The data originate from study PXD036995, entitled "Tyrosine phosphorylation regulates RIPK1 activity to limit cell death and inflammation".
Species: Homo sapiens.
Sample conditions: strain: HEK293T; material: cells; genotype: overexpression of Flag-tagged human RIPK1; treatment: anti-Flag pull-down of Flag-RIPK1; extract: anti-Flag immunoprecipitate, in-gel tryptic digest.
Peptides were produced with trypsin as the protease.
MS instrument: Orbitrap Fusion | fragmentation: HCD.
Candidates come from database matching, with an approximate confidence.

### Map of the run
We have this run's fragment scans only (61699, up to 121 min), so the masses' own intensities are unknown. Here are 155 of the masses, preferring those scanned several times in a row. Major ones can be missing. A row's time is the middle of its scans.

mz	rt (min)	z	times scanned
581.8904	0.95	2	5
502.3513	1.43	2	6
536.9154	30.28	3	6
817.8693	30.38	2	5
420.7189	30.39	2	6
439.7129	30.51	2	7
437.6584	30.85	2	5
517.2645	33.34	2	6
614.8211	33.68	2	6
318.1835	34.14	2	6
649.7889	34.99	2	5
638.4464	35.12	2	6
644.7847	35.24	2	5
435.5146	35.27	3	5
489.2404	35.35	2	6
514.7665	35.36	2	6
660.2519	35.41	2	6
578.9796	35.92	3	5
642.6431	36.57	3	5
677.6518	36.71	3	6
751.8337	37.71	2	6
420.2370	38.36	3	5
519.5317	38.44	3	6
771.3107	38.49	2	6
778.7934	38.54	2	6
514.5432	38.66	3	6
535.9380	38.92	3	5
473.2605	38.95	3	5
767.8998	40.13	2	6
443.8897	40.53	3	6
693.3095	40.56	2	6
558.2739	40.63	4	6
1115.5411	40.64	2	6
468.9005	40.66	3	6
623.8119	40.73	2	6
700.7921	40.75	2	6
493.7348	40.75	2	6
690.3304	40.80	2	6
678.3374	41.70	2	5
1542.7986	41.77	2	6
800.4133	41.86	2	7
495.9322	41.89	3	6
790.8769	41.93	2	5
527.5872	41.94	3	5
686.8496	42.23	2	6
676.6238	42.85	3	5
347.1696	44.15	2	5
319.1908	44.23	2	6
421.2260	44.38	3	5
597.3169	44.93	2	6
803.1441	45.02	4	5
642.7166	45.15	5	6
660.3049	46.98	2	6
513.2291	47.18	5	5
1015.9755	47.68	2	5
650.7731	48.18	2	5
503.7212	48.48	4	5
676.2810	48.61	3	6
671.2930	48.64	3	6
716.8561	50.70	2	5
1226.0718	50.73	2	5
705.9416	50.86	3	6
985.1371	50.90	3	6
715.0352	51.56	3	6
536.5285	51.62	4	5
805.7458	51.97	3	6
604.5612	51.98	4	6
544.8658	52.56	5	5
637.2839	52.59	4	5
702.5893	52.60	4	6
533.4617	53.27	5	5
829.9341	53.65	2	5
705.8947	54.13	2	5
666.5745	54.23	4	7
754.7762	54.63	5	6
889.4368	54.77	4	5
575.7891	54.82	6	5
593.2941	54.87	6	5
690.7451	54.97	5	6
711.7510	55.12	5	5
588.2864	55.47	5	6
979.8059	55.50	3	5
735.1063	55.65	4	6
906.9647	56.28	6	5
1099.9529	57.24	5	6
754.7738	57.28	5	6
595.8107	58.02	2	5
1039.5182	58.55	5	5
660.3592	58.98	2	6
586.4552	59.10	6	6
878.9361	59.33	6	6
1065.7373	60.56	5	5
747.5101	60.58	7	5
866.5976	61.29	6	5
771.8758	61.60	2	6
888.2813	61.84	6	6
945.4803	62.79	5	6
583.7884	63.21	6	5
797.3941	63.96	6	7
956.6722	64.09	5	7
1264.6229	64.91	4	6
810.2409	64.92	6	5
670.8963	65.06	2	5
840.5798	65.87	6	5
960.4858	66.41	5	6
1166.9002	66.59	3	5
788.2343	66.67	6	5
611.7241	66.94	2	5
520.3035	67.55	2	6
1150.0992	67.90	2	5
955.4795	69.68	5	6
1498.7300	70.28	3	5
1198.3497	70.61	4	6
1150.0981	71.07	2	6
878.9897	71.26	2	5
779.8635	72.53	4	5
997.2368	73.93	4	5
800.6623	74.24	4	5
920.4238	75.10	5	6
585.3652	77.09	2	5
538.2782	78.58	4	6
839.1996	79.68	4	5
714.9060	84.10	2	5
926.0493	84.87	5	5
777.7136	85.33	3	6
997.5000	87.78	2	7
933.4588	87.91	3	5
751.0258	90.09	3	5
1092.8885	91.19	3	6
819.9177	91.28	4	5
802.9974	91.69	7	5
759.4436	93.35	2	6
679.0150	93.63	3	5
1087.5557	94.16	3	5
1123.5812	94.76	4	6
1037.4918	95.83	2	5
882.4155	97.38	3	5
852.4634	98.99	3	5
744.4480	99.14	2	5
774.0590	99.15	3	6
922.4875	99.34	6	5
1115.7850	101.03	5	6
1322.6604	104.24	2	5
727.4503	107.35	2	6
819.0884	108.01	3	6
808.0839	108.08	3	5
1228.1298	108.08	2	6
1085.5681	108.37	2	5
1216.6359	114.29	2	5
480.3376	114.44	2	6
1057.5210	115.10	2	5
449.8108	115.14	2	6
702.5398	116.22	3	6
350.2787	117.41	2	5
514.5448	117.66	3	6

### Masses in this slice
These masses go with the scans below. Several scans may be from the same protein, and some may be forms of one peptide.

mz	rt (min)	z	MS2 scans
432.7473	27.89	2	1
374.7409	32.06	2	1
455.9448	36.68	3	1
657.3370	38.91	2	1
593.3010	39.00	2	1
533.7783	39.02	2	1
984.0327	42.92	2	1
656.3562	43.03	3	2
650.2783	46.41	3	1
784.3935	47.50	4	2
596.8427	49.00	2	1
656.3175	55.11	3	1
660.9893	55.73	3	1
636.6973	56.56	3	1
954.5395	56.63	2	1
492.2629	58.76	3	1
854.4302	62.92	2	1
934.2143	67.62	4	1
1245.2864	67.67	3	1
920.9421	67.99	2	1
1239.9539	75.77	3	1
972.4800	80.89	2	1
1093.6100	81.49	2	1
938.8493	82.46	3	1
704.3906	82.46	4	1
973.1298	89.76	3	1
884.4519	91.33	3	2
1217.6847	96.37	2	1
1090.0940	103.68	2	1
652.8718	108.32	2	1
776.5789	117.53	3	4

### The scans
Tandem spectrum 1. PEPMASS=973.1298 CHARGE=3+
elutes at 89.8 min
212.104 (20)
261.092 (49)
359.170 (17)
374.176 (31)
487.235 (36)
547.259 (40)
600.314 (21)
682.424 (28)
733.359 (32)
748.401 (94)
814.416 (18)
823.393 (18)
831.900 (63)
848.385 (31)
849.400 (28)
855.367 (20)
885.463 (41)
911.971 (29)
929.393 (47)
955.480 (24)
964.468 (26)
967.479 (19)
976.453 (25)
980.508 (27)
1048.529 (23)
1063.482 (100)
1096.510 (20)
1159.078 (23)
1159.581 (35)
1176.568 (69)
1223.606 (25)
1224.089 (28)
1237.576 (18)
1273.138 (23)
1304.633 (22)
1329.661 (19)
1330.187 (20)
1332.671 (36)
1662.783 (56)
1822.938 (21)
Peptide: YQDEYGVSSIIPNFQISQDSVGNSNR, 90%
Identified fragments: {"y(5)": 547.259, "y(7)": 733.359, "y(8)": 848.385, "y(9)": 976.453, "y(10)": 1063.482, "y(11)": 1176.568, "y(12)": 1304.633, "y(15)": 1662.783, "y(15) 2+": 831.900, "b(7)": 855.367, "y(3)-NH3": 359.170, "y(15)-NH3 2+": 823.393, "b(11)-H2O": 1237.576, "int. PNFQ": 487.235, "int. PNFQI": 600.314}

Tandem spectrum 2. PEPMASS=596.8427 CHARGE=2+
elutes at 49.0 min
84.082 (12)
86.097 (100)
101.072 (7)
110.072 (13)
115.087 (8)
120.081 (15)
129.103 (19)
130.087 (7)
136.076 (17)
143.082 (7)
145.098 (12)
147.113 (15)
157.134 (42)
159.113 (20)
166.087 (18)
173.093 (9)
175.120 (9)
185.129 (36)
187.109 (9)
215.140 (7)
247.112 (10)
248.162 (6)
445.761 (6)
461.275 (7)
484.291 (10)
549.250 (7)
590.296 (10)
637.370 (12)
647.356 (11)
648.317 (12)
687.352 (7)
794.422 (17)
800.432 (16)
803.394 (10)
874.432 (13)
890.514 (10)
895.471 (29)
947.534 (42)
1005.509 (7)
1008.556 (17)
Peptide: ALLTFYHVTK, 99%
Identified fragments: {"y(1)": 147.113, "y(2)": 248.162, "y(4)": 484.291, "y(5)": 647.356, "y(6)": 794.422, "y(7)": 895.471, "y(8)": 1008.556, "b(2)": 185.129, "y(1)-H2O": 129.103, "y(1)-NH3": 130.087, "a(2)": 157.134, "int. LT": 215.140, "int. TFYH": 549.250, "K-NH3 immonium": 84.082, "L/I immonium": 86.097, "H immonium": 110.072, "F immonium": 120.081, "Y immonium": 136.076}

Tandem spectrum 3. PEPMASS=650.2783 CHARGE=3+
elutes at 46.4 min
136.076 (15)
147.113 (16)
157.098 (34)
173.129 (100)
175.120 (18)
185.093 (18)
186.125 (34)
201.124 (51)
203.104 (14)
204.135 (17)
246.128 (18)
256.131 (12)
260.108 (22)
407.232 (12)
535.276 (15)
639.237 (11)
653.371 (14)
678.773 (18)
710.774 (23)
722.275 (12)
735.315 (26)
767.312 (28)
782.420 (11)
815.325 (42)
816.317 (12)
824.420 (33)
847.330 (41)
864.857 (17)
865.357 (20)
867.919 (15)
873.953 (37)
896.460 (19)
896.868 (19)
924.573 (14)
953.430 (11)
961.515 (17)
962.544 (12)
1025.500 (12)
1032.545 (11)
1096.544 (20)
Peptide: GVVC(+57.02)IDEFDKM(+15.99)SDM(+15.99)DR, 90%
Identified fragments: {"y(1)": 175.120, "y(5)": 639.237, "y(11) 2+": 710.774, "y(12) 2+": 767.312, "y(13) 2+": 847.330, "y(14) 2+": 896.868, "b(2)": 157.098, "y(6)-CH4SO": 722.275, "y(11)-CH4SO 2+": 678.773, "y(12)-CH4SO 2+": 735.315}
Probably mixed in: TTAENEFVM(+15.99)LK, 2+, precursor 649.82. Ions: y(1) 147.113, b(2) 203.104, y(3) 407.232, y(5) 653.371, y(6) 782.420, y(7) 896.460, y(8) 1025.500, y(9) 1096.544

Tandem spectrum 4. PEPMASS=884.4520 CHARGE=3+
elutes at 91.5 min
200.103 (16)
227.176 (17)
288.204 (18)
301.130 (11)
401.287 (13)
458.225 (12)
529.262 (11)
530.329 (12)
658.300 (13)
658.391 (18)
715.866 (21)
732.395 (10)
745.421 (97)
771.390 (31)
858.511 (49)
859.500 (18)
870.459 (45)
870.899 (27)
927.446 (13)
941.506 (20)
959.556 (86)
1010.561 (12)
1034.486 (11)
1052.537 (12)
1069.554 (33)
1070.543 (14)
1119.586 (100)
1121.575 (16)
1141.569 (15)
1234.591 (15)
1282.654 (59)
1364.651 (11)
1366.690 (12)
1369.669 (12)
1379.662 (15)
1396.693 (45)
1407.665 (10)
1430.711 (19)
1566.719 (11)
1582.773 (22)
Peptide: VDKDAELVAQWNYC(+57.02)TLSQEILR, 99%
Identified fragments: {"y(2)": 288.204, "y(3)": 401.287, "y(4)": 530.329, "y(5)": 658.391, "y(6)": 745.421, "y(7)": 858.511, "y(8)": 959.556, "y(9)": 1119.586, "y(10)": 1282.654, "y(11)": 1396.693, "y(12)": 1582.773, "b(4)": 458.225, "b(5)": 529.262, "b(6)": 658.300, "b(7)": 771.390, "b(8)": 870.459, "b(10)": 1069.554, "b(12)": 1369.669, "y(11)-NH3": 1379.662, "b(10)-NH3": 1052.537, "int. AQ": 200.103, "int. IL": 227.176, "int. WN": 301.130}

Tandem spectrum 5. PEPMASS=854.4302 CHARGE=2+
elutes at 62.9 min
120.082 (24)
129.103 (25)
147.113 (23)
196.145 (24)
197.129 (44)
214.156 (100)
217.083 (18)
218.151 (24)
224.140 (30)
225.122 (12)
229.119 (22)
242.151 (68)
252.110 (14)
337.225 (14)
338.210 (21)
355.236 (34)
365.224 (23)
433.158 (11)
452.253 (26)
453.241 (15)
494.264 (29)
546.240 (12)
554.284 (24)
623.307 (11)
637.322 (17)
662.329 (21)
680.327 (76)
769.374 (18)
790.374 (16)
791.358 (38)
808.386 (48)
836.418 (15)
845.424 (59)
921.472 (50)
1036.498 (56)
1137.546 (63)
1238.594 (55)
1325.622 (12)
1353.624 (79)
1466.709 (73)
Peptide: QLLDTTDIQGEEFAK, 99%
Identified fragments: {"y(1)": 147.113, "y(2)": 218.151, "y(3)": 365.224, "y(4)": 494.264, "y(5)": 623.307, "y(6)": 680.327, "y(7)": 808.386, "y(8)": 921.472, "y(9)": 1036.498, "y(10)": 1137.546, "y(11)": 1238.594, "y(12)": 1353.624, "y(13)": 1466.709, "b(2)": 242.151, "b(3)": 355.236, "y(1)-H2O": 129.103, "y(7)-H2O": 790.374, "y(7)-NH3": 791.358, "b(2)-H2O": 224.140, "b(2)-NH3": 225.122, "b(3)-H2O": 337.225, "b(3)-NH3": 338.210, "b(4)-H2O": 452.253, "b(4)-NH3": 453.241, "b(5)-NH3": 554.284, "b(7)-H2O": 769.374, "b(12)-H2O": 1325.622, "a(2)": 214.156, "prec-H2O 2+": 845.424, "int. DT": 217.083, "int. LD": 229.119, "int. DTTD": 433.158, "F immonium": 120.082}

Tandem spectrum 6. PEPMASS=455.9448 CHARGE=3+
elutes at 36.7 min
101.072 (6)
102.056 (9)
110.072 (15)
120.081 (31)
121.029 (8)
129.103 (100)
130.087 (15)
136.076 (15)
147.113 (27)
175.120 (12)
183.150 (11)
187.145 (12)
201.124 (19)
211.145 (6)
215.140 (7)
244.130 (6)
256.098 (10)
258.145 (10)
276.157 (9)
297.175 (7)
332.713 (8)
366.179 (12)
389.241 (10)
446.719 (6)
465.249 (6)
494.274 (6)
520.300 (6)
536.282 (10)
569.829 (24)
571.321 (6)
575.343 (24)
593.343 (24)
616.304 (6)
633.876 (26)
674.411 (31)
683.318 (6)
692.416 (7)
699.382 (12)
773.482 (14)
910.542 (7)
Peptide: VKVEHVVSVLEK, 99%
Identified fragments: {"y(1)": 147.113, "y(2)": 276.157, "y(3)": 389.241, "y(5)": 575.343, "y(6)": 674.411, "y(7)": 773.482, "y(8)": 910.542, "y(9) 2+": 520.300, "y(10) 2+": 569.829, "y(11) 2+": 633.876, "b(5)": 593.343, "b(5) 2+": 297.175, "b(6)": 692.416, "y(1)-H2O": 129.103, "y(1)-NH3": 130.087, "y(2)-H2O": 258.145, "b(2)-NH3": 211.145, "int. VEH": 366.179, "int. VEHV": 465.249, "int. KVEH": 494.274, "E immonium": 102.056, "H immonium": 110.072}

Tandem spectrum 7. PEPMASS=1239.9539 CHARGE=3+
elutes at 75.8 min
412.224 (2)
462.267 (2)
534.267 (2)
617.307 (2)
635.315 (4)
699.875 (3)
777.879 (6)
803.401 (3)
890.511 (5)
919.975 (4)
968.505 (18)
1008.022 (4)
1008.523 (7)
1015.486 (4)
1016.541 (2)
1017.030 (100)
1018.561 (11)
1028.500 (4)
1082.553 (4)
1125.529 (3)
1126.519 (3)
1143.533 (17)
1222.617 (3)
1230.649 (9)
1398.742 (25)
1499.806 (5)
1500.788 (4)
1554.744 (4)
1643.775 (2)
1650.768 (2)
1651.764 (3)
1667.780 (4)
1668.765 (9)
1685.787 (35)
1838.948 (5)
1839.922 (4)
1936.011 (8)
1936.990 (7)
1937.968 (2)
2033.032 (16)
Peptide: GTAAENKENLDPSNLMPPPNQTPAPDQPFALSTVR, 90%
Identified fragments: {"y(4)": 462.267, "y(8)": 890.511, "y(9)": 1018.561, "y(11)": 1230.649, "y(13)": 1398.742, "y(13) 2+": 699.875, "y(14)": 1499.806, "y(17)": 1838.948, "y(17) 2+": 919.975, "y(18)": 1936.011, "y(18) 2+": 968.505, "y(19)": 2033.032, "y(19) 2+": 1017.030, "y(20) 2+": 1082.553, "b(10)": 1028.500, "b(11)": 1143.533, "b(15)": 1554.744, "b(15) 2+": 777.879, "b(16)": 1685.787, "y(19)-H2O 2+": 1008.022, "y(19)-NH3 2+": 1008.523, "b(11)-H2O": 1125.529, "b(11)-NH3": 1126.519, "b(16)-H2O": 1667.780, "b(16)-NH3": 1668.765, "int. PSNL": 412.224, "int. PPPNQ": 534.267, "int. PPPNQT": 635.315}

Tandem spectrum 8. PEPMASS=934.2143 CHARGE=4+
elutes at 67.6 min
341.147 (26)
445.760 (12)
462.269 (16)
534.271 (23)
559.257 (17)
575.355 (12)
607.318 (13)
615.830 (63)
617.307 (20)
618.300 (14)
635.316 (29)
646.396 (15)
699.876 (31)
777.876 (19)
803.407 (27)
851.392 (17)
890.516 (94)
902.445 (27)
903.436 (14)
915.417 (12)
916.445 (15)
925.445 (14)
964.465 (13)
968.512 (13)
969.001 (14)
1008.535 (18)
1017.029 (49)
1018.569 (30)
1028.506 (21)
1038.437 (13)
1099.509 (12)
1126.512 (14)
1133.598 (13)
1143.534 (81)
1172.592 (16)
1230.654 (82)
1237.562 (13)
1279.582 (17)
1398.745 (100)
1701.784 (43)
Relative to scan 7, the neutral mass is about 15.99 Da heavier. Shared peaks include that scan's y(4), y(8), y(9), y(11), y(13), y(13) 2+, y(18) 2+ and y(19) 2+. Moved by the same mass: scan 7's b(16) to 1701.784.
Peptide: GTAAENKENLDPSNLM(+15.99)PPPNQTPAPDQPFALSTVR, 90%
Identified fragments: {"y(4)": 462.269, "y(5)": 575.355, "y(6)": 646.396, "y(8)": 890.516, "y(8) 2+": 445.760, "y(9)": 1018.569, "y(10)": 1133.598, "y(11)": 1230.654, "y(11) 2+": 615.830, "y(13)": 1398.745, "y(13) 2+": 699.876, "y(18) 2+": 968.512, "y(19) 2+": 1017.029, "b(9)": 915.417, "b(10)": 1028.506, "b(11)": 1143.534, "b(15) 2+": 777.876, "b(16)": 1701.784, "b(16) 2+": 851.392, "y(11)-NH3 2+": 607.318, "b(11)-NH3": 1126.512, "int. PDQ": 341.147, "int. PPPNQ": 534.271, "int. PSNLM(+15.99)": 559.257, "int. PPPNQT": 635.316}

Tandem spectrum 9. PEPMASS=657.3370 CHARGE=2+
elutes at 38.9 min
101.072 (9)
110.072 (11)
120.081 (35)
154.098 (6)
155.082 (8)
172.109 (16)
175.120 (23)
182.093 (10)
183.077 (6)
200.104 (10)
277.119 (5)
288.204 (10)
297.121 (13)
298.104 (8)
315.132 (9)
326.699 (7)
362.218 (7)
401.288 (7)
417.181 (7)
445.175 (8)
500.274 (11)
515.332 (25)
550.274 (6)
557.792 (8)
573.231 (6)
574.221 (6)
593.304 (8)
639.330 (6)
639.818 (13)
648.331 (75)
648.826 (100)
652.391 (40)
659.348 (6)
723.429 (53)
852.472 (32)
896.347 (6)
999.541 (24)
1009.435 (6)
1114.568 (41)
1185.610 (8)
Peptide: QADFEAHNILR, 99%
Identified fragments: {"y(1)": 175.120, "y(2)": 288.204, "y(3)": 401.288, "y(4)": 515.332, "y(5)": 652.391, "y(5) 2+": 326.699, "y(6)": 723.429, "y(6) 2+": 362.218, "y(7)": 852.472, "y(8)": 999.541, "y(8) 2+": 500.274, "y(9)": 1114.568, "y(9) 2+": 557.792, "y(10)": 1185.610, "y(10) 2+": 593.304, "b(2)": 200.104, "b(3)": 315.132, "b(2)-H2O": 182.093, "b(2)-NH3": 183.077, "b(3)-H2O": 297.121, "b(3)-NH3": 298.104, "b(4)-NH3": 445.175, "b(5)-H2O": 573.231, "b(5)-NH3": 574.221, "b(9)-NH3": 1009.435, "a(1)": 101.072, "a(2)": 172.109, "prec-H2O 2+": 648.331, "prec-NH3 2+": 648.826, "int. FE": 277.119, "H immonium": 110.072, "F immonium": 120.081}

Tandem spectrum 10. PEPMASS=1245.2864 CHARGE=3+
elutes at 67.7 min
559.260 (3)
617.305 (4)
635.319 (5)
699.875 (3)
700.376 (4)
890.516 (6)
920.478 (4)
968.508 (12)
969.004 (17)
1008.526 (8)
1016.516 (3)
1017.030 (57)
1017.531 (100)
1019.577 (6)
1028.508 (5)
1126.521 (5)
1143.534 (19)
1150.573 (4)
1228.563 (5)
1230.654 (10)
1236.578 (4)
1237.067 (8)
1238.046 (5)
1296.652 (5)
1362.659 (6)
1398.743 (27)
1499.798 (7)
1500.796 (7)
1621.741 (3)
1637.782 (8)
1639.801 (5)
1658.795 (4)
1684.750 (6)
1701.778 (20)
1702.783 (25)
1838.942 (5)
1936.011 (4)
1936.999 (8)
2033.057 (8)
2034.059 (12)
Same neutral mass as scan 8, in a different charge state and at about the same time. Shared peaks include scan 8's b(11), b(16), y(8), y(11), y(13), y(13) 2+, y(18) 2+ and y(19) 2+.
Peptide: GTAAENKENLDPSNLM(+15.99)PPPNQTPAPDQPFALSTVR, 90%
Identified fragments: {"y(8)": 890.516, "y(11)": 1230.654, "y(13)": 1398.743, "y(13) 2+": 699.875, "y(14)": 1499.798, "y(17)": 1838.942, "y(18)": 1936.011, "y(18) 2+": 968.508, "y(19)": 2033.057, "y(19) 2+": 1017.030, "b(10)": 1028.508, "b(11)": 1143.534, "b(16)": 1701.778, "y(19)-NH3 2+": 1008.526, "b(11)-NH3": 1126.521, "b(16)-CH4SO": 1637.782, "b(16)-NH3": 1684.750, "int. PSNLM(+15.99)": 559.260, "int. PPPNQT": 635.319, "y(13) 2+ M+1": 700.376, "y(18) 2+ M+1": 969.004, "y(19) 2+ M+1": 1017.531, "y(14) M+1": 1500.796, "b(16) M+1": 1702.783, "y(18) M+1": 1936.999, "y(19) M+1": 2034.059}

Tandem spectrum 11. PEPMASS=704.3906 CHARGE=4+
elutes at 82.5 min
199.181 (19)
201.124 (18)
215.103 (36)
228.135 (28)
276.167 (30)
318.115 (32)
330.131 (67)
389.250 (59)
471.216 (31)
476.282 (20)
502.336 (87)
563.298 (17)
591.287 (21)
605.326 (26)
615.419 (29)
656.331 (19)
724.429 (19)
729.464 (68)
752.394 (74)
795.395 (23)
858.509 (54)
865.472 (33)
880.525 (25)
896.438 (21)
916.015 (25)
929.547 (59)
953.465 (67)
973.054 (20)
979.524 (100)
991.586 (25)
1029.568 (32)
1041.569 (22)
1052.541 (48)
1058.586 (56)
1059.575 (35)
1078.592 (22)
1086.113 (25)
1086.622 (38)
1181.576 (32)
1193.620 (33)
Peptide: GMEVVQLNLSRPIEEQGPLDVIIHK, 90%
Identified fragments: {"y(6)": 724.429, "y(9)": 991.586, "y(16) 2+": 916.015, "y(18) 2+": 1029.568, "y(19) 2+": 1086.113, "b(3)": 318.115, "b(11)-H2O 2+": 605.326, "y(19) 2+ M+1": 1086.622}
Probably mixed in: WFHPNITGVEAENLLLTR, 3+, precursor 704.04. Ions: y(2) 276.167, y(3) 389.250, b(3) 471.216, y(4) 502.336, y(5) 615.419, y(6) 729.464, b(6) 795.395, y(7) 858.509, b(7) 896.438, b(8) 953.465, y(9) 1058.586, b(10) 1181.576

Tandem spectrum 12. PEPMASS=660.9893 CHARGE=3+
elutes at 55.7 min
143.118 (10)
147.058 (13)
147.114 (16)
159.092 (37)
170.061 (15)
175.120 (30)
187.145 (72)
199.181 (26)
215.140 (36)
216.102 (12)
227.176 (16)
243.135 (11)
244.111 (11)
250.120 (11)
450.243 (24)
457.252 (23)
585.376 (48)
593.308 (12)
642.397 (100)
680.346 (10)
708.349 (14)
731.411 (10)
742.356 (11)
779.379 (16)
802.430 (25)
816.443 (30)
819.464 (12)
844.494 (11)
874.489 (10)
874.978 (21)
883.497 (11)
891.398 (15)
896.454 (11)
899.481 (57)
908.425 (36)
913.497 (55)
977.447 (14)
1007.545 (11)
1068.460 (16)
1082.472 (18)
Peptide: WEALHAAEC(+71.04)PC(+57.02)GPSLIR, 90%
Identified fragments: {"y(1)": 175.120, "y(5)": 585.376, "y(6)": 642.397, "y(7)": 802.430, "y(8)": 899.481, "y(8) 2+": 450.243, "b(6)": 708.349, "b(7)": 779.379, "b(8)": 908.425, "b(9)": 1082.472, "int. LI-CO": 199.181, "int. LI": 227.176, "W immonium": 159.092}

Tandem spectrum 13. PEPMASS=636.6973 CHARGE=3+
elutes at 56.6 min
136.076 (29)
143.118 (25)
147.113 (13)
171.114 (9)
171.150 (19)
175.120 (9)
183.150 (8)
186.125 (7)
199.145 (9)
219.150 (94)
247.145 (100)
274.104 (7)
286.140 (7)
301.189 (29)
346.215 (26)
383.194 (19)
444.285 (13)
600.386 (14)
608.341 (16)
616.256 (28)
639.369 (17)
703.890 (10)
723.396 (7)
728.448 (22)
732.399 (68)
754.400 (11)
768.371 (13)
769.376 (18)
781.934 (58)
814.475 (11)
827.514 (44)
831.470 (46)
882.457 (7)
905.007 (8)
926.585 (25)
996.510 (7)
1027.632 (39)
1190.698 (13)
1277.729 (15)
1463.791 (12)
Peptide: VFVVGESYTVVQRPSLK, 99%
Identified fragments: {"y(1)": 147.113, "y(4)": 444.285, "y(5)": 600.386, "y(6)": 728.448, "y(7)": 827.514, "y(8)": 926.585, "y(9)": 1027.632, "y(10)": 1190.698, "y(11)": 1277.729, "y(11) 2+": 639.369, "y(12) 2+": 703.890, "y(13)": 1463.791, "y(13) 2+": 732.399, "y(14) 2+": 781.934, "y(15) 2+": 831.470, "y(16) 2+": 905.007, "b(2)": 247.145, "b(3)": 346.215, "y(13)-H2O 2+": 723.396, "a(2)": 219.150, "int. VV-CO": 171.150, "int. VV": 199.145, "int. GES": 274.104, "int. VGE": 286.140, "Y immonium": 136.076}

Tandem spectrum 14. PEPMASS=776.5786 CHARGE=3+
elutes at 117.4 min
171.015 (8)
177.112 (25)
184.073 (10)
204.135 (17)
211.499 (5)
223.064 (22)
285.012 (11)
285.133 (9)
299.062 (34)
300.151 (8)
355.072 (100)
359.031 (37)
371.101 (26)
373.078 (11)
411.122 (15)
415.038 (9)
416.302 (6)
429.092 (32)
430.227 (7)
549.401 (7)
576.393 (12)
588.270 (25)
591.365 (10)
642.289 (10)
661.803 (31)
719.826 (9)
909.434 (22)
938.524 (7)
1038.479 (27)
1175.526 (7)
Peptide: unassigned

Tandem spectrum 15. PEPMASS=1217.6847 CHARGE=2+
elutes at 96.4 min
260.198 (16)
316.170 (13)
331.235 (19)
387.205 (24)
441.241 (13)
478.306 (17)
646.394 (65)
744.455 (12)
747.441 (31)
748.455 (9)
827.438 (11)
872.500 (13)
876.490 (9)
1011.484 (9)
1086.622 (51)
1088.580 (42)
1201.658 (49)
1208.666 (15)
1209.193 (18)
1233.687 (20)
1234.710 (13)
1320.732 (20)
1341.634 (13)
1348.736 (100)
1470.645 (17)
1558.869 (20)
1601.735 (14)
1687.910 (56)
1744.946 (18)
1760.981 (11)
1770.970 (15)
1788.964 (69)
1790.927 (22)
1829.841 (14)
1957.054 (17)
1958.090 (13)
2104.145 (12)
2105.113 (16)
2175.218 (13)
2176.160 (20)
Peptide: VRELFVQSEIFPLETPAFAIK, 99%
Identified fragments: {"y(2)": 260.198, "y(3)": 331.235, "y(4)": 478.306, "y(6)": 646.394, "y(7)": 747.441, "y(8)": 876.490, "y(10)": 1086.622, "y(11)": 1233.687, "b(7)": 872.500, "b(9)": 1088.580, "b(10)": 1201.658, "b(11)": 1348.736, "b(13)": 1558.869, "b(14)": 1687.910, "b(15)": 1788.964, "b(17)": 1957.054, "b(18)": 2104.145, "b(15)-H2O": 1770.970, "a(11)": 1320.732, "prec-H2O 2+": 1208.666, "int. PAF": 316.170, "int. PAFA": 387.205}

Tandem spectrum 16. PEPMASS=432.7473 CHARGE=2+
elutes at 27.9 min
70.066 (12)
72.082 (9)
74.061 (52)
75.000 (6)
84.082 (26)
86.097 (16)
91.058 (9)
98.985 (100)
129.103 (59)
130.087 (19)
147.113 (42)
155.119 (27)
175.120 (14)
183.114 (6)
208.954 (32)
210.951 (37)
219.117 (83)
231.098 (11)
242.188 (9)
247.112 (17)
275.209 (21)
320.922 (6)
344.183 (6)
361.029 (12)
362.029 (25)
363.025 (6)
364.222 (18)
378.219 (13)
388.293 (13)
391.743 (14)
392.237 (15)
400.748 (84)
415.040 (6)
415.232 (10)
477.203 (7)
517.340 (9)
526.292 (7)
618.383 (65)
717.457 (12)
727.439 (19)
Peptide: M(+15.99)VTEIKK, 99%
Identified fragments: {"y(1)": 147.113, "y(2)": 275.209, "y(3)": 388.293, "y(4)": 517.340, "y(5)": 618.383, "y(6)": 717.457, "b(2)": 247.112, "b(4)": 477.203, "y(1)-H2O": 129.103, "y(1)-NH3": 130.087, "b(2)-CH4SO": 183.114, "b(5)-CH4SO": 526.292, "a(2)": 219.117, "prec-CH4SO 2+": 400.748, "int. TEI": 344.183, "V immonium": 72.082, "T immonium": 74.061, "K-NH3 immonium": 84.082, "L/I immonium": 86.097}

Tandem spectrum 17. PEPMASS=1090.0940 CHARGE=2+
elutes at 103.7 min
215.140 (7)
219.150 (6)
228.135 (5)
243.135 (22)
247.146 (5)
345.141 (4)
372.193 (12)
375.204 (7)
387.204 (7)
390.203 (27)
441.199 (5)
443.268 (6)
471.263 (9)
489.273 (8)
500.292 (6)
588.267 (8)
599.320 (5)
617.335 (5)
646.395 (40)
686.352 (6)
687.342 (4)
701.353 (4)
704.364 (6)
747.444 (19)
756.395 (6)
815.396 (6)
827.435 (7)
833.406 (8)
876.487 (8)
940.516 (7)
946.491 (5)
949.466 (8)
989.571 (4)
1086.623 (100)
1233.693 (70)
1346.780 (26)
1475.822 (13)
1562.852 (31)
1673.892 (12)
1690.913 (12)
Relative to scan 15, this peptide measures about 255.18 Da lighter. Shared peaks include that scan's y(6), y(7), y(8), y(10) and y(11). Shifted by that mass: that scan's b(9) to 833.406 (b(7) here), b(10) to 946.491 (b(8) here).
Peptide: ELFVQSEIFPLETPAFAIK, 99%
Identified fragments: {"y(6)": 646.395, "y(7)": 747.444, "y(8)": 876.487, "y(9)": 989.571, "y(10)": 1086.623, "y(11)": 1233.693, "y(12)": 1346.780, "y(13)": 1475.822, "y(14)": 1562.852, "y(15)": 1690.913, "b(2)": 243.135, "b(3)": 390.203, "b(4)": 489.273, "b(5)": 617.335, "b(6)": 704.364, "b(7)": 833.406, "b(8)": 946.491, "y(15)-NH3": 1673.892, "b(3)-H2O": 372.193, "b(4)-H2O": 471.263, "b(5)-H2O": 599.320, "b(6)-H2O": 686.352, "b(6)-NH3": 687.342, "b(7)-H2O": 815.396, "a(2)": 215.140, "int. FV-CO": 219.150, "int. VQ": 228.135, "int. FV": 247.146, "int. QSE": 345.141, "int. FVQ": 375.204, "int. PAFA": 387.204, "int. PAFAI": 500.292}

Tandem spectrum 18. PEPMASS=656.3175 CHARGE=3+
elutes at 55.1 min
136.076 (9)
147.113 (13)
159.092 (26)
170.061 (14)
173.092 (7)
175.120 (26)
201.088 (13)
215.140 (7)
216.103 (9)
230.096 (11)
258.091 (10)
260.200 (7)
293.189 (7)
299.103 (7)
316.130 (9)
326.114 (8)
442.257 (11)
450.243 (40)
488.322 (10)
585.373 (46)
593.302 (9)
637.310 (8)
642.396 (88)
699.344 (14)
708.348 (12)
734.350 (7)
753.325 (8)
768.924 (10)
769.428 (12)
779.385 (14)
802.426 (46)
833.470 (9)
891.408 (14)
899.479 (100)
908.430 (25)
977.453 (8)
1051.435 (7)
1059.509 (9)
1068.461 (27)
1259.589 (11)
Relative to scan 12, the neutral mass is about 14.02 Da lighter. Shared peaks include scan 12's b(7), b(8), y(1), y(5), y(6), y(7), y(8) and y(8) 2+. Shifted by that mass: that scan's b(9) to 1068.461.
Peptide: WEALHAAEC(+57.02)PC(+57.02)GPSLIR, 99%
Identified fragments: {"y(1)": 175.120, "y(4)": 488.322, "y(5)": 585.373, "y(5) 2+": 293.189, "y(6)": 642.396, "y(7)": 802.426, "y(8)": 899.479, "y(8) 2+": 450.243, "y(9)": 1059.509, "y(11)": 1259.589, "y(13) 2+": 734.350, "b(2)": 316.130, "b(5)": 637.310, "b(6)": 708.348, "b(7)": 779.385, "b(8)": 908.430, "b(9)": 1068.461, "int. EA-CO": 173.092, "int. EA": 201.088, "int. C(+57.02)P-CO": 230.096, "int. C(+57.02)P": 258.091, "W immonium": 159.092}

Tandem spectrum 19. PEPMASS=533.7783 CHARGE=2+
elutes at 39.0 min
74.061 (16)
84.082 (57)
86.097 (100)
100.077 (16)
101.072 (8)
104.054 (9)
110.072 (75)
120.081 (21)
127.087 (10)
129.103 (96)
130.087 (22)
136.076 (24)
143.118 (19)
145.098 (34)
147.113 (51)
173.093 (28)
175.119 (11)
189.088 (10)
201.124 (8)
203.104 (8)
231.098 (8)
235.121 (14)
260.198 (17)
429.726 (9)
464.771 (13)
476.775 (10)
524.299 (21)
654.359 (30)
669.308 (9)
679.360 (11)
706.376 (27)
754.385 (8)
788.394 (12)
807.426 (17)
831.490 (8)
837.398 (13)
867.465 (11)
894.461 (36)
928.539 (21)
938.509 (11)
Peptide: ATSTSDMLLK, 99%
Identified fragments: {"y(1)": 147.113, "y(2)": 260.198, "y(6)": 706.376, "y(7)": 807.426, "y(8)": 894.461, "b(2)": 173.093, "y(1)-H2O": 129.103, "y(1)-NH3": 130.087, "a(2)": 145.098, "T immonium": 74.061, "K-NH3 immonium": 84.082, "L/I immonium": 86.097, "M immonium": 104.054}

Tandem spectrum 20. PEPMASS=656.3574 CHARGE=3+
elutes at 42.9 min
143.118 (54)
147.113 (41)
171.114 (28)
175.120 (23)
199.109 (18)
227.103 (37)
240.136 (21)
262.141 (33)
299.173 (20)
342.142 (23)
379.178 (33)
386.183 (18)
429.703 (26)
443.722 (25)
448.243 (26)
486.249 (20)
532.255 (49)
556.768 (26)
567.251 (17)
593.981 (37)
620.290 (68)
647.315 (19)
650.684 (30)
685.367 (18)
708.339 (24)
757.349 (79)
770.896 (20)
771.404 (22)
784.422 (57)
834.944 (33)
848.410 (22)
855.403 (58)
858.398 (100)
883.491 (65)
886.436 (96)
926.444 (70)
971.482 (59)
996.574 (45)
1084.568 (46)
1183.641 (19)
Peptide: GLQKEEVVLLTHGDSVDK, 99%
Identified fragments: {"y(1)": 147.113, "y(2)": 262.141, "y(4)": 448.243, "y(6)": 620.290, "y(7)": 757.349, "y(7) 2+": 379.178, "y(8)": 858.398, "y(8) 2+": 429.703, "y(9)": 971.482, "y(9) 2+": 486.249, "y(10)": 1084.568, "y(11)": 1183.641, "y(14) 2+": 770.896, "y(15) 2+": 834.944, "b(2)": 171.114, "b(3)": 299.173, "b(7)": 784.422, "b(8)": 883.491, "b(9)": 996.574, "a(2)": 143.118, "prec-NH3 3+": 650.684, "y(14) 2+ M+1": 771.404}
Probably mixed in: FTHAFSSDLMR, 2+, precursor 656.31. Ions: y(1) 175.120, b(3) 386.183, y(6) 708.339, y(7) 855.403, y(8) 926.444

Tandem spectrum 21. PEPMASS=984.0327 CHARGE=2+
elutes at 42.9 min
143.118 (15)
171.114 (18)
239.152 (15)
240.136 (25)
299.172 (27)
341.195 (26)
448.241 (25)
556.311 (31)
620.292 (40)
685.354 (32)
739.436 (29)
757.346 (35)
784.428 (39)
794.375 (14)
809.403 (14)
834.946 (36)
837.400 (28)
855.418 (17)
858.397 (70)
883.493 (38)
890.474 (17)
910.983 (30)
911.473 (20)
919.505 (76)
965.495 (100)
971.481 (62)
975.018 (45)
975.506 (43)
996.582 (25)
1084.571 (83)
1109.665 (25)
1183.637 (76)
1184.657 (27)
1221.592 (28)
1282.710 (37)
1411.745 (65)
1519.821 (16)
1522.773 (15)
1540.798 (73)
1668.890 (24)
The same neutral mass as scan 20, at another charge and at about the same time. Recurring here: scan 20's y(4), y(6), y(7), y(8), y(9), y(10), y(11) and y(15) 2+.
Peptide: GLQKEEVVLLTHGDSVDK, 99%
Identified fragments: {"y(4)": 448.241, "y(6)": 620.292, "y(7)": 757.346, "y(8)": 858.397, "y(9)": 971.481, "y(10)": 1084.571, "y(11)": 1183.637, "y(12)": 1282.710, "y(13)": 1411.745, "y(14)": 1540.798, "y(15)": 1668.890, "y(15) 2+": 834.946, "b(2)": 171.114, "b(3)": 299.172, "b(5)": 556.311, "b(6)": 685.354, "b(7)": 784.428, "b(8)": 883.493, "b(9)": 996.582, "b(10)": 1109.665, "b(14)": 1519.821, "b(17) 2+": 910.983, "y(14)-H2O": 1522.773, "y(16)-NH3 2+": 890.474, "a(2)": 143.118, "prec-H2O 2+": 975.018, "prec-NH3 2+": 975.506}

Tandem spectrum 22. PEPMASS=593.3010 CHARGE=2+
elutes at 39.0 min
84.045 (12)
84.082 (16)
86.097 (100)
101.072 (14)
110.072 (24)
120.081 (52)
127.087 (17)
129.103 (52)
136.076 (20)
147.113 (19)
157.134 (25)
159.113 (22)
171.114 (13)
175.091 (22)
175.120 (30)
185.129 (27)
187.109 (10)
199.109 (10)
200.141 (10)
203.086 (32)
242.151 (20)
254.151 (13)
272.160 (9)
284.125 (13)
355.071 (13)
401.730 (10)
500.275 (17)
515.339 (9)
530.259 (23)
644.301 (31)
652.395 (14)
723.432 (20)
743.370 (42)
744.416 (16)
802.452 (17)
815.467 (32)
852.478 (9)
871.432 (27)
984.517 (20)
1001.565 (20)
Relative to scan 9, this peptide measures about 128.07 Da lighter. Shared peaks include scan 9's y(1), y(4), y(5), y(6), y(7) and y(8) 2+.
Peptide: ADFEAHNILR, 90%
Identified fragments: {"y(1)": 175.120, "y(4)": 515.339, "y(5)": 652.395, "y(6)": 723.432, "y(7)": 852.478, "y(8) 2+": 500.275, "E-H2O immonium": 84.045, "L/I immonium": 86.097, "H immonium": 110.072, "F immonium": 120.081}

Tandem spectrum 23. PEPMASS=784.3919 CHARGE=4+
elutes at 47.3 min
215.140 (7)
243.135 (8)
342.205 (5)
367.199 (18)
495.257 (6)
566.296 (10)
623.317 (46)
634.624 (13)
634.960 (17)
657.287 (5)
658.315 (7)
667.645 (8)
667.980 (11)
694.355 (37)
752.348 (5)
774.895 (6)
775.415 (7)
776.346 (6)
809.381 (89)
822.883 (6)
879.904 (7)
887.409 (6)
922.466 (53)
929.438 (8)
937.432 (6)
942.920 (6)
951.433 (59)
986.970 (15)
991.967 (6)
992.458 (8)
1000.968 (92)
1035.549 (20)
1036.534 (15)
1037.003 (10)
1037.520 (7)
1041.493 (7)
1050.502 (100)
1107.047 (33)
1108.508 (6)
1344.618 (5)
Peptide: LENAGGDLKDGHHHYEGAVVILDAGAQYGK, 99%
Identified fragments: {"y(3)": 367.199, "y(4)": 495.257, "y(5)": 566.296, "y(6)": 623.317, "y(7)": 694.355, "y(8)": 809.381, "y(9)": 922.466, "y(10)": 1035.549, "b(2)": 243.135, "b(7)": 657.287, "b(15) 2+": 822.883, "b(16) 2+": 887.409, "b(18) 2+": 951.433, "b(18) 3+": 634.624, "b(19) 2+": 1000.968, "b(19) 3+": 667.645, "b(20) 2+": 1050.502, "b(21) 2+": 1107.047, "b(18)-NH3 2+": 942.920, "b(19)-H2O 2+": 991.967, "b(19)-NH3 2+": 992.458, "b(20)-H2O 2+": 1041.493, "a(2)": 215.140, "int. ILD": 342.205, "b(18) 3+ M+1": 634.960, "b(19) 3+ M+1": 667.980}

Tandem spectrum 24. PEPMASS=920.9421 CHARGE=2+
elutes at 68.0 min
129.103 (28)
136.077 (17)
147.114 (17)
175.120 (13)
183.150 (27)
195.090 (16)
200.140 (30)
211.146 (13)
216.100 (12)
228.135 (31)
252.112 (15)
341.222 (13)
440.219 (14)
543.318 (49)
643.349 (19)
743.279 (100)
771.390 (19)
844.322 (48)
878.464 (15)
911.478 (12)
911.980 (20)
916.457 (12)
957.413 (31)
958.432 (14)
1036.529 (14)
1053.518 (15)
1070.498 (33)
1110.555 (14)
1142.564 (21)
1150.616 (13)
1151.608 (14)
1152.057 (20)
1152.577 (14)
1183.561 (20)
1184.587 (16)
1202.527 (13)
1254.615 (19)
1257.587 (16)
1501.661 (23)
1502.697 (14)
Peptide: AGLC(+57.02)GQALLLTPQDC(+57.02)SH, 90%
Identified fragments: {"y(6)": 743.279, "y(7)": 844.322, "y(8)": 957.413, "y(9)": 1070.498, "y(10)": 1183.561, "y(11)": 1254.615, "b(8)": 771.390}

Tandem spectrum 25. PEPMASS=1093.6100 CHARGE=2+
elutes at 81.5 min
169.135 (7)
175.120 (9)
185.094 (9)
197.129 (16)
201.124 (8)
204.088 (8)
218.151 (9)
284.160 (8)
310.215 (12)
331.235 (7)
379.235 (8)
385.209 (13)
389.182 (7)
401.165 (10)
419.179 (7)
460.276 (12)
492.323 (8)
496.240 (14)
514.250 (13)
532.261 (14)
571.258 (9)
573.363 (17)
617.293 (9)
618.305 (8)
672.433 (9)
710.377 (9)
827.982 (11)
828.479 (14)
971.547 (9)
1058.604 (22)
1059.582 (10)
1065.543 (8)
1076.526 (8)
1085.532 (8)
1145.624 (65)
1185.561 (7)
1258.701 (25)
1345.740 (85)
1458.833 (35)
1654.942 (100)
Peptide: LSTTEPVISISSNNAVIELAK, 99%
Identified fragments: {"y(2)": 218.151, "y(3)": 331.235, "y(4)": 460.276, "y(5)": 573.363, "y(6)": 672.433, "y(9)": 971.547, "y(10)": 1058.604, "y(11)": 1145.624, "y(12)": 1258.701, "y(13)": 1345.740, "y(14)": 1458.833, "y(16)": 1654.942, "y(16) 2+": 827.982, "b(2)": 201.124, "b(5)": 532.261, "b(3)-H2O": 284.160, "b(4)-H2O": 385.209, "b(5)-H2O": 514.250, "b(7)-H2O": 710.377, "int. PV-CO": 169.135, "int. PV": 197.129, "int. PVI": 310.215, "int. STTE": 419.179, "y(16) 2+ M+1": 828.479}

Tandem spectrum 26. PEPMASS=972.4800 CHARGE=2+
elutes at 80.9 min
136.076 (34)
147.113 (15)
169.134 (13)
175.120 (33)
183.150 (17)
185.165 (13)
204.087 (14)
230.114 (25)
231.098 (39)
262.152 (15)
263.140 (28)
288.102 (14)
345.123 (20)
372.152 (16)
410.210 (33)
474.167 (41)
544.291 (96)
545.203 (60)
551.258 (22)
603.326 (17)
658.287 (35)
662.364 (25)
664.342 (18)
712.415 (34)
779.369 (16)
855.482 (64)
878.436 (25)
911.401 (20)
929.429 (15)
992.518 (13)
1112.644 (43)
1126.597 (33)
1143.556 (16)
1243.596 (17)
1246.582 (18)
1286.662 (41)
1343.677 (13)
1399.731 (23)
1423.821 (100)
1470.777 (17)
Peptide: (+42.01)-MNGEAIC(+57.02)SALPTIPYHK, 99%
Identified fragments: {"y(1)": 147.113, "y(4)": 544.291, "y(7)": 855.482, "y(11)": 1286.662, "y(12)": 1399.731, "y(13)": 1470.777, "b(2)": 288.102, "b(3)": 345.123, "b(4)": 474.167, "b(5)": 545.203, "b(6)": 658.287, "int. NGEA": 372.152, "Y immonium": 136.076}

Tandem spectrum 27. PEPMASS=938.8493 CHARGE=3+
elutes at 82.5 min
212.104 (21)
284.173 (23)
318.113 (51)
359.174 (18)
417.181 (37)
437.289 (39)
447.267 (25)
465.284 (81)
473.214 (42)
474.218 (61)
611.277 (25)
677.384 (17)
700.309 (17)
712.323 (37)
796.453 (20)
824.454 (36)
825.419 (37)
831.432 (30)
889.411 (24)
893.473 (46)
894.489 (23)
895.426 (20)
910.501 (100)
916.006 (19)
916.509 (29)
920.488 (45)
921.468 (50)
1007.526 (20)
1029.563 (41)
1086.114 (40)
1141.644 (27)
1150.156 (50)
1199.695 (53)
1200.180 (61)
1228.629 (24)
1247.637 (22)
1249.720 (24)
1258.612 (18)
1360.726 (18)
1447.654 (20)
The same neutral mass as scan 11, in a different charge state and at about the same time. Recurring here: that scan's b(3), y(16) 2+, y(18) 2+ and y(19) 2+.
Peptide: GMEVVQLNLSRPIEEQGPLDVIIHK, 90%
Identified fragments: {"y(2)": 284.173, "y(16) 2+": 916.006, "y(18) 2+": 1029.563, "y(19) 2+": 1086.114, "y(20) 2+": 1150.156, "y(21) 2+": 1199.695, "b(3)": 318.113, "b(4)": 417.181, "y(12)-NH3": 1360.726, "y(20)-NH3 2+": 1141.644, "y(16) 2+ M+1": 916.509}

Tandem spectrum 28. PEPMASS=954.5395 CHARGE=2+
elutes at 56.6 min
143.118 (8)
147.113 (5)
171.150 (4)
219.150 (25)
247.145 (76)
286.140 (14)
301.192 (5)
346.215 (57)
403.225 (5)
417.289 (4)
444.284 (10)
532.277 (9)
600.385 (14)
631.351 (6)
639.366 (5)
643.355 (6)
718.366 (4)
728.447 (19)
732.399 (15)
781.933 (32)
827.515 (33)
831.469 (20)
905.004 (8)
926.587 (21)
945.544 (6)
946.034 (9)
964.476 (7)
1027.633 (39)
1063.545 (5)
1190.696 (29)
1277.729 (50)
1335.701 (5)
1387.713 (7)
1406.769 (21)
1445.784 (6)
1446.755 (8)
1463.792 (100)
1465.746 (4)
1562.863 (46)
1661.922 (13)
Same neutral mass as scan 13, at another charge and at about the same time. Shared peaks include scan 13's y(10), y(11), y(11) 2+, y(13), y(13) 2+, y(14) 2+, y(15) 2+ and y(16) 2+.
Peptide: VFVVGESYTVVQRPSLK, 99%
Identified fragments: {"y(1)": 147.113, "y(4)": 444.284, "y(5)": 600.385, "y(6)": 728.447, "y(7)": 827.515, "y(8)": 926.587, "y(9)": 1027.633, "y(10)": 1190.696, "y(11)": 1277.729, "y(11) 2+": 639.366, "y(12)": 1406.769, "y(13)": 1463.792, "y(13) 2+": 732.399, "y(14)": 1562.863, "y(14) 2+": 781.933, "y(15)": 1661.922, "y(15) 2+": 831.469, "y(16) 2+": 905.004, "b(2)": 247.145, "b(3)": 346.215, "b(6)": 631.351, "y(13)-H2O": 1445.784, "b(9)-H2O": 964.476, "b(10)-H2O": 1063.545, "a(2)": 219.150, "int. VGE": 286.140}

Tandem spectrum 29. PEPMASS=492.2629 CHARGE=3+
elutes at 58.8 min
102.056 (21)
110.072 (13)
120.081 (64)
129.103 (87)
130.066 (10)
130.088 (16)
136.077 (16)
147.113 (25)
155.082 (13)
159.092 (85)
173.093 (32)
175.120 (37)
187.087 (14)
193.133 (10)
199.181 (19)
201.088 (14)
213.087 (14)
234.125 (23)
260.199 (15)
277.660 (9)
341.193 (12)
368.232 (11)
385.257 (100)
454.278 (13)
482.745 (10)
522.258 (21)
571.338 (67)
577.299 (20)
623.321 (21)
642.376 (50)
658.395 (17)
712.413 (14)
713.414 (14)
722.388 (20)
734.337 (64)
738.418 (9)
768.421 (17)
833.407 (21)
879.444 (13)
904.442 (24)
Peptide: KTEYPDVAWPLR, 99%
Identified fragments: {"y(1)": 175.120, "y(3)": 385.257, "y(3) 2+": 193.133, "y(4)": 571.338, "y(5)": 642.376, "y(10) 2+": 623.321, "b(4)": 522.258, "b(6)": 734.337, "b(7)": 833.407, "b(8)": 904.442, "y(3)-NH3": 368.232, "y(4)-NH3 2+": 277.660, "int. PD": 213.087, "E immonium": 102.056, "Y immonium": 136.077, "W immonium": 159.092}

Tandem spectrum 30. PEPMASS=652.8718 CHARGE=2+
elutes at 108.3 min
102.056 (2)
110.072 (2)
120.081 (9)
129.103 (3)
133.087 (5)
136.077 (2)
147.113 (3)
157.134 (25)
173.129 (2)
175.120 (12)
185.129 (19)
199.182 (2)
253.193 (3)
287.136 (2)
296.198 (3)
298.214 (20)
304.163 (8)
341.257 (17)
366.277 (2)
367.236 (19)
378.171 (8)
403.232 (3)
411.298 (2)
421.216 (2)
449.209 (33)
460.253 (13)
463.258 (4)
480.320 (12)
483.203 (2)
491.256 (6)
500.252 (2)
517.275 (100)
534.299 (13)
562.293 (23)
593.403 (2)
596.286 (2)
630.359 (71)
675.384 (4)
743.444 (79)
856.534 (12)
Peptide: AILC(+47.98)LLLGGVER, 90%
Identified fragments: {"y(1)": 175.120, "y(2)": 304.163, "y(3)": 403.232, "y(4)": 460.253, "y(5)": 517.275, "y(6)": 630.359, "y(7)": 743.444, "y(8)": 856.534, "b(2)": 185.129, "b(3)": 298.214, "b(4)": 449.209, "b(5)": 562.293, "b(6)": 675.384, "y(2)-NH3": 287.136, "y(5)-NH3": 500.252, "a(2)": 157.134, "a(4)": 421.216, "a(5)": 534.299, "int. ILC(+47.98)": 378.171, "int. ILC(+47.98)L": 491.256, "E immonium": 102.056}

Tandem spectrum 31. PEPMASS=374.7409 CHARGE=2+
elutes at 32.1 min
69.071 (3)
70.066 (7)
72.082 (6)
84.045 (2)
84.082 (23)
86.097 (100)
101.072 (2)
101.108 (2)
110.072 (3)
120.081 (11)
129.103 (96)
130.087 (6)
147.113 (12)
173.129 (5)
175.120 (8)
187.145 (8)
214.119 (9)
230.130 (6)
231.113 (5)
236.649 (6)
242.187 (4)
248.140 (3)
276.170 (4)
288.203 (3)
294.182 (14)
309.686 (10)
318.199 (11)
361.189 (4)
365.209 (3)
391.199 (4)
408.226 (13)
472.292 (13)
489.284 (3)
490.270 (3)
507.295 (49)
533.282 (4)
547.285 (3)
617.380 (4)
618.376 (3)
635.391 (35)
Peptide: KIAAAFK, 50% / IKAAAFK, 40%
These differ by one swap of neighbours.
Identified fragments, taking the likeliest candidate: {"y(1)": 147.113, "y(2)": 294.182, "y(5)": 507.295, "b(2)": 242.187, "y(1)-H2O": 129.103, "y(1)-NH3": 130.087, "y(2)-H2O": 276.170, "y(5)-NH3": 490.270, "a(1)": 101.108, "int. AAA": 214.119, "int. AAAF": 361.189, "K-NH3 immonium": 84.082, "L/I immonium": 86.097, "F immonium": 120.081}

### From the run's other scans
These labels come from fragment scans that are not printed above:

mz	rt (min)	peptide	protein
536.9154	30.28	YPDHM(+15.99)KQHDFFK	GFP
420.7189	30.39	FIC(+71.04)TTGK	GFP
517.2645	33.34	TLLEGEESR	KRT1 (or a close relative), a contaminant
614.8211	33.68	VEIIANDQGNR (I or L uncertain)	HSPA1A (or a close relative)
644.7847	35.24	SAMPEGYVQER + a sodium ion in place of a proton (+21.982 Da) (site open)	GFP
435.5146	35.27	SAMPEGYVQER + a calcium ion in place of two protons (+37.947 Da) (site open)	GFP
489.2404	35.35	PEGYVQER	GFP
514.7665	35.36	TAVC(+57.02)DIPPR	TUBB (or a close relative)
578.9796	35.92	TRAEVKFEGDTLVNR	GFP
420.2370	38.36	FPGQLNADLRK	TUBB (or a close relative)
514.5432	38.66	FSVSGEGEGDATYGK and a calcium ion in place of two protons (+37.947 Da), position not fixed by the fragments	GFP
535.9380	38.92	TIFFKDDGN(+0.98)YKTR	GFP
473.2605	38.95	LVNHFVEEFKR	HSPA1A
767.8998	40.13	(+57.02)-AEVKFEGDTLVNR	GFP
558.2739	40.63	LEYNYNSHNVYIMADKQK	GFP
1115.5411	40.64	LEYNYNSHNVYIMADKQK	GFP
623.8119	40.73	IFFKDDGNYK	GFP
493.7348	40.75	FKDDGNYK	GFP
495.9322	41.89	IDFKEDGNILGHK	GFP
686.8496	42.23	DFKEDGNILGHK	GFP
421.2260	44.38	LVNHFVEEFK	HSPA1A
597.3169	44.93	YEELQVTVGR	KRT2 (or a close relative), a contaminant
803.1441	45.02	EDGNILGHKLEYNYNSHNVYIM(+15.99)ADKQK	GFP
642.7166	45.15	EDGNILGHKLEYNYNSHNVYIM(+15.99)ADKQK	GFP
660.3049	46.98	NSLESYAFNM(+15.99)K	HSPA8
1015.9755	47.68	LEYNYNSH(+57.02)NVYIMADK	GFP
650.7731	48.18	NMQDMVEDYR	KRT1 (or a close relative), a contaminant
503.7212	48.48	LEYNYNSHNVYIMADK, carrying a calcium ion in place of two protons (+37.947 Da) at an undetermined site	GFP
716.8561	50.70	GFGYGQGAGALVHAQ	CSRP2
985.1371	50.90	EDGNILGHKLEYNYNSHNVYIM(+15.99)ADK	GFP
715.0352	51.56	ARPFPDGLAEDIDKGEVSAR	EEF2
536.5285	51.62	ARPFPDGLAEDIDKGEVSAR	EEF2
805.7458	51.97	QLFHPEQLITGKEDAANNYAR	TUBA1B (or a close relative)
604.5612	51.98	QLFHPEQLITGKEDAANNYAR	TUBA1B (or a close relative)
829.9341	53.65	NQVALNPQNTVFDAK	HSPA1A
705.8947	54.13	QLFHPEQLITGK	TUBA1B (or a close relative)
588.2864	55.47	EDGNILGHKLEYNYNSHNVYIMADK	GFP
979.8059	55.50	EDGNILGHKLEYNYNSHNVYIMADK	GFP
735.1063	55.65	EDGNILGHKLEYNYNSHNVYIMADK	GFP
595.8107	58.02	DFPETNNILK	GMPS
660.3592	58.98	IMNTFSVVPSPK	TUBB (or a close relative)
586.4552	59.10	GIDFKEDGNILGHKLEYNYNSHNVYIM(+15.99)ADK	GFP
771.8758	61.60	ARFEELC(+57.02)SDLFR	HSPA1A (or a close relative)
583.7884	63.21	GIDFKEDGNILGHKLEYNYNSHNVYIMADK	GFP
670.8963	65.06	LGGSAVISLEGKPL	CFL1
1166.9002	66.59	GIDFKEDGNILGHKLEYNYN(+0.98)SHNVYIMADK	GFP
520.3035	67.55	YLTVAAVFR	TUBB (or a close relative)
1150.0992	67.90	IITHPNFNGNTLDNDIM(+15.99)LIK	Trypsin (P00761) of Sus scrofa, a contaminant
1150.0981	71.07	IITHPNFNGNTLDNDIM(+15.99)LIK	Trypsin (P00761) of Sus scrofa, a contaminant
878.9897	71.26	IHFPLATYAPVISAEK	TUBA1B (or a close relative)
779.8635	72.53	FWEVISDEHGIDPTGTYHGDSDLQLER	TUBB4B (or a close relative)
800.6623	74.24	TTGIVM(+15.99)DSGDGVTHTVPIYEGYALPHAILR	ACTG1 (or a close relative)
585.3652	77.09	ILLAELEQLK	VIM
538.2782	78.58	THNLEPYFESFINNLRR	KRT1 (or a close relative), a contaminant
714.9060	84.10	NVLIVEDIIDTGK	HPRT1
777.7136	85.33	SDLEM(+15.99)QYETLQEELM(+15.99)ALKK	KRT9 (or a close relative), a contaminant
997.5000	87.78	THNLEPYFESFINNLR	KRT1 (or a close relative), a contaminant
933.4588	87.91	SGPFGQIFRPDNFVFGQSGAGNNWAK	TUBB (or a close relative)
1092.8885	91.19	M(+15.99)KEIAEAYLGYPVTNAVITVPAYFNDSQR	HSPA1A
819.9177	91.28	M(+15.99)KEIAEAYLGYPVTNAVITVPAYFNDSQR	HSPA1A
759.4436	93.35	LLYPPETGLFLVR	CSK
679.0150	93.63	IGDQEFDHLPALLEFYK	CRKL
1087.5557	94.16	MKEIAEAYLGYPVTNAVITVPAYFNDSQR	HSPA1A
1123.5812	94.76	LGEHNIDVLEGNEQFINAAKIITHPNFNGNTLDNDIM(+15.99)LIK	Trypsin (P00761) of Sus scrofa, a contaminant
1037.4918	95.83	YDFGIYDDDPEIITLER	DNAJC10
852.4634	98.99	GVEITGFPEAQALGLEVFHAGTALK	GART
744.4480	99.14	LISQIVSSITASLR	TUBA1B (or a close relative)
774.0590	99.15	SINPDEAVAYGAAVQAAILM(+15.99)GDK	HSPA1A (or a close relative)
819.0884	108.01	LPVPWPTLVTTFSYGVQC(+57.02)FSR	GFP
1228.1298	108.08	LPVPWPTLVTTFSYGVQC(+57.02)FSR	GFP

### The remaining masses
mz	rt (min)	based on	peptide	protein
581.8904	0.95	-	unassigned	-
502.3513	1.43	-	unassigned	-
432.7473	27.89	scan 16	M(+15.99)VTEIKK	GMPS
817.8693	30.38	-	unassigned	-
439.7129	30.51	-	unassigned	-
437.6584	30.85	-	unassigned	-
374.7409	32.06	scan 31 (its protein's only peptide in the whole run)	KIAAAFK (only a guess)	DOCK10, if the peptide is right (rests on one peptide)
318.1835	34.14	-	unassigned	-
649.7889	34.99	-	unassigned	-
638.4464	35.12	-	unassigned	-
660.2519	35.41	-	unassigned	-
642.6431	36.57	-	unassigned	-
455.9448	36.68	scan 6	VKVEHVVSVLEK	UGGT1
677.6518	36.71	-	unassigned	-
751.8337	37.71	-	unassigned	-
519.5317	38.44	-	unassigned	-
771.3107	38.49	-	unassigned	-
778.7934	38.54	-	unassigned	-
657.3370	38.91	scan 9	QADFEAHNILR	GMPS
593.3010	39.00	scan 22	ADFEAHNILR	GMPS
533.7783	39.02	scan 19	ATSTSDMLLK	RBM22
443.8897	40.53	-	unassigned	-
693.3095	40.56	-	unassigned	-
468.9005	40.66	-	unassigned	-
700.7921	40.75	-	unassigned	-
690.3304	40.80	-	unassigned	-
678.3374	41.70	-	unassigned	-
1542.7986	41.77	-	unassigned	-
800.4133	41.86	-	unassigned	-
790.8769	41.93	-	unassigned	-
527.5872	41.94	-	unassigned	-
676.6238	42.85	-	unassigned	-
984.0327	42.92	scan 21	GLQKEEVVLLTHGDSVDK	GMPS
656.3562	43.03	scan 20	GLQKEEVVLLTHGDSVDK	GMPS
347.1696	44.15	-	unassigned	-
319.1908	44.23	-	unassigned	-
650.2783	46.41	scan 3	GVVC(+57.02)IDEFDKM(+15.99)SDM(+15.99)DR	MCM3
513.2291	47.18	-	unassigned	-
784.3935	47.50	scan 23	LENAGGDLKDGHHHYEGAVVILDAGAQYGK	GMPS
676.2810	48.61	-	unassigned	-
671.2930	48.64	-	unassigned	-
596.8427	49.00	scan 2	ALLTFYHVTK	IPO11
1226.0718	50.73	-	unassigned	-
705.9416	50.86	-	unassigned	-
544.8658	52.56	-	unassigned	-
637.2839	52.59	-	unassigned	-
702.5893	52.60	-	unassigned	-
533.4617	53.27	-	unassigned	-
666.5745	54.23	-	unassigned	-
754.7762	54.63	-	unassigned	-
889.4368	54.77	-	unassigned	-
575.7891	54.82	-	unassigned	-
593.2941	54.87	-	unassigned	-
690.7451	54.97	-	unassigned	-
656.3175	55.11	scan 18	WEALHAAEC(+57.02)PC(+57.02)GPSLIR	HCCS
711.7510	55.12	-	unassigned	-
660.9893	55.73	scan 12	WEALHAAEC(+71.04)PC(+57.02)GPSLIR	HCCS
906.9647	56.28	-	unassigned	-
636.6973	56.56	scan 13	VFVVGESYTVVQRPSLK	ITPK1
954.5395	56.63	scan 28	VFVVGESYTVVQRPSLK	ITPK1
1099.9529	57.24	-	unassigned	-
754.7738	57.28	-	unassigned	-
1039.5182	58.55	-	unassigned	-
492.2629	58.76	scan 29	KTEYPDVAWPLR	RIPK2
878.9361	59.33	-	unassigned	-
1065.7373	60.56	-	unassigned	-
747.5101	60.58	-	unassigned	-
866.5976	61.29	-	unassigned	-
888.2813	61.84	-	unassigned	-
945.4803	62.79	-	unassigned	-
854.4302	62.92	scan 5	QLLDTTDIQGEEFAK	RIPK2
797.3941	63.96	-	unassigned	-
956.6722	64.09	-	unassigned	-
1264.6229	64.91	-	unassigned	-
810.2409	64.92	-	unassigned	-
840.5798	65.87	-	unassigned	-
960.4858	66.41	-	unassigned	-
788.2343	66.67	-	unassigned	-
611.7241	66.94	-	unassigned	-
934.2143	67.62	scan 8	GTAAENKENLDPSNLM(+15.99)PPPNQTPAPDQPFALSTVR	HCCS
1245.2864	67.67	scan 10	GTAAENKENLDPSNLM(+15.99)PPPNQTPAPDQPFALSTVR	HCCS
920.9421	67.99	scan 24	AGLC(+57.02)GQALLLTPQDC(+57.02)SH	ACTMAP
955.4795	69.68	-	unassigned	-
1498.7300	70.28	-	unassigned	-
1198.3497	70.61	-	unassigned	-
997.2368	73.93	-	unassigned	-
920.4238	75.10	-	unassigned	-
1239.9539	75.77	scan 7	GTAAENKENLDPSNLMPPPNQTPAPDQPFALSTVR	HCCS
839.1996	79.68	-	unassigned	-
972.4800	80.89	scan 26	(+42.01)-MNGEAIC(+57.02)SALPTIPYHK	RIPK2
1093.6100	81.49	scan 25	LSTTEPVISISSNNAVIELAK	DNAAF2
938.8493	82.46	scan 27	GMEVVQLNLSRPIEEQGPLDVIIHK	ITPK1
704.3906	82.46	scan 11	GMEVVQLNLSRPIEEQGPLDVIIHK	ITPK1
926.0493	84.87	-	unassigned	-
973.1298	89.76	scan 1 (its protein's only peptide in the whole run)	YQDEYGVSSIIPNFQISQDSVGNSNR	RNF138 (rests on one peptide)
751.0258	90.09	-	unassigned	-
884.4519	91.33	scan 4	VDKDAELVAQWNYC(+57.02)TLSQEILR	RTF2
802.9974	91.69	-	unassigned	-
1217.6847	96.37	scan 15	VRELFVQSEIFPLETPAFAIK	GMPS
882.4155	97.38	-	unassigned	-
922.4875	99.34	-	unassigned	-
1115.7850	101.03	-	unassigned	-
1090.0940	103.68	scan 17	ELFVQSEIFPLETPAFAIK	GMPS
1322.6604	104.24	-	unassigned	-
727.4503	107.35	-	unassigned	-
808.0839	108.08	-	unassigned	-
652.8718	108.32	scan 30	AILC(+47.98)LLLGGVER	MCM3
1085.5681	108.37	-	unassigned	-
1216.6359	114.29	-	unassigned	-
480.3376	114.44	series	probably an ethoxylated polymer, one of a series 44.026 Da apart in neutral mass	-
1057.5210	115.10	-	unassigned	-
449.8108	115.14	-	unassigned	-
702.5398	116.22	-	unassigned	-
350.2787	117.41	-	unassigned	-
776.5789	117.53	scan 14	unassigned	-
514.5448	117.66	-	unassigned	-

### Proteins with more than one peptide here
- Scans 3 and 30: 2 peptides of DNA replication licensing factor MCM3 (MCM3, P25205). These scans cover residues 316-327 and 404-419 of its 808 residues.
- Scans 5, 26 and 29: 3 peptides of Receptor-interacting serine/threonine-protein kinase 2 (RIPK2, O43353). These scans cover residues 1-17, 110-121 and 489-503 of its 540 residues.
- Scans 7, 8, 10, 12 and 18: 2 peptides of Holocytochrome c-type synthase (HCCS, P53701). These scans cover residues 70-104 and 168-184 of its 268 residues.
- Scans 9, 15, 16, 17, 20, 21, 22 and 23: 7 peptides of GMP synthase [glutamine-hydrolyzing] (GMPS, P49915). These scans cover residues 10-39, 45-65, 142-159, 590-600 and 665-671 of its 693 residues.
- Scans 11, 13, 27 and 28: 2 peptides of Inositol-tetrakisphosphate 1-kinase (ITPK1, Q13572). These scans cover residues 35-59 and 200-216 of its 414 residues.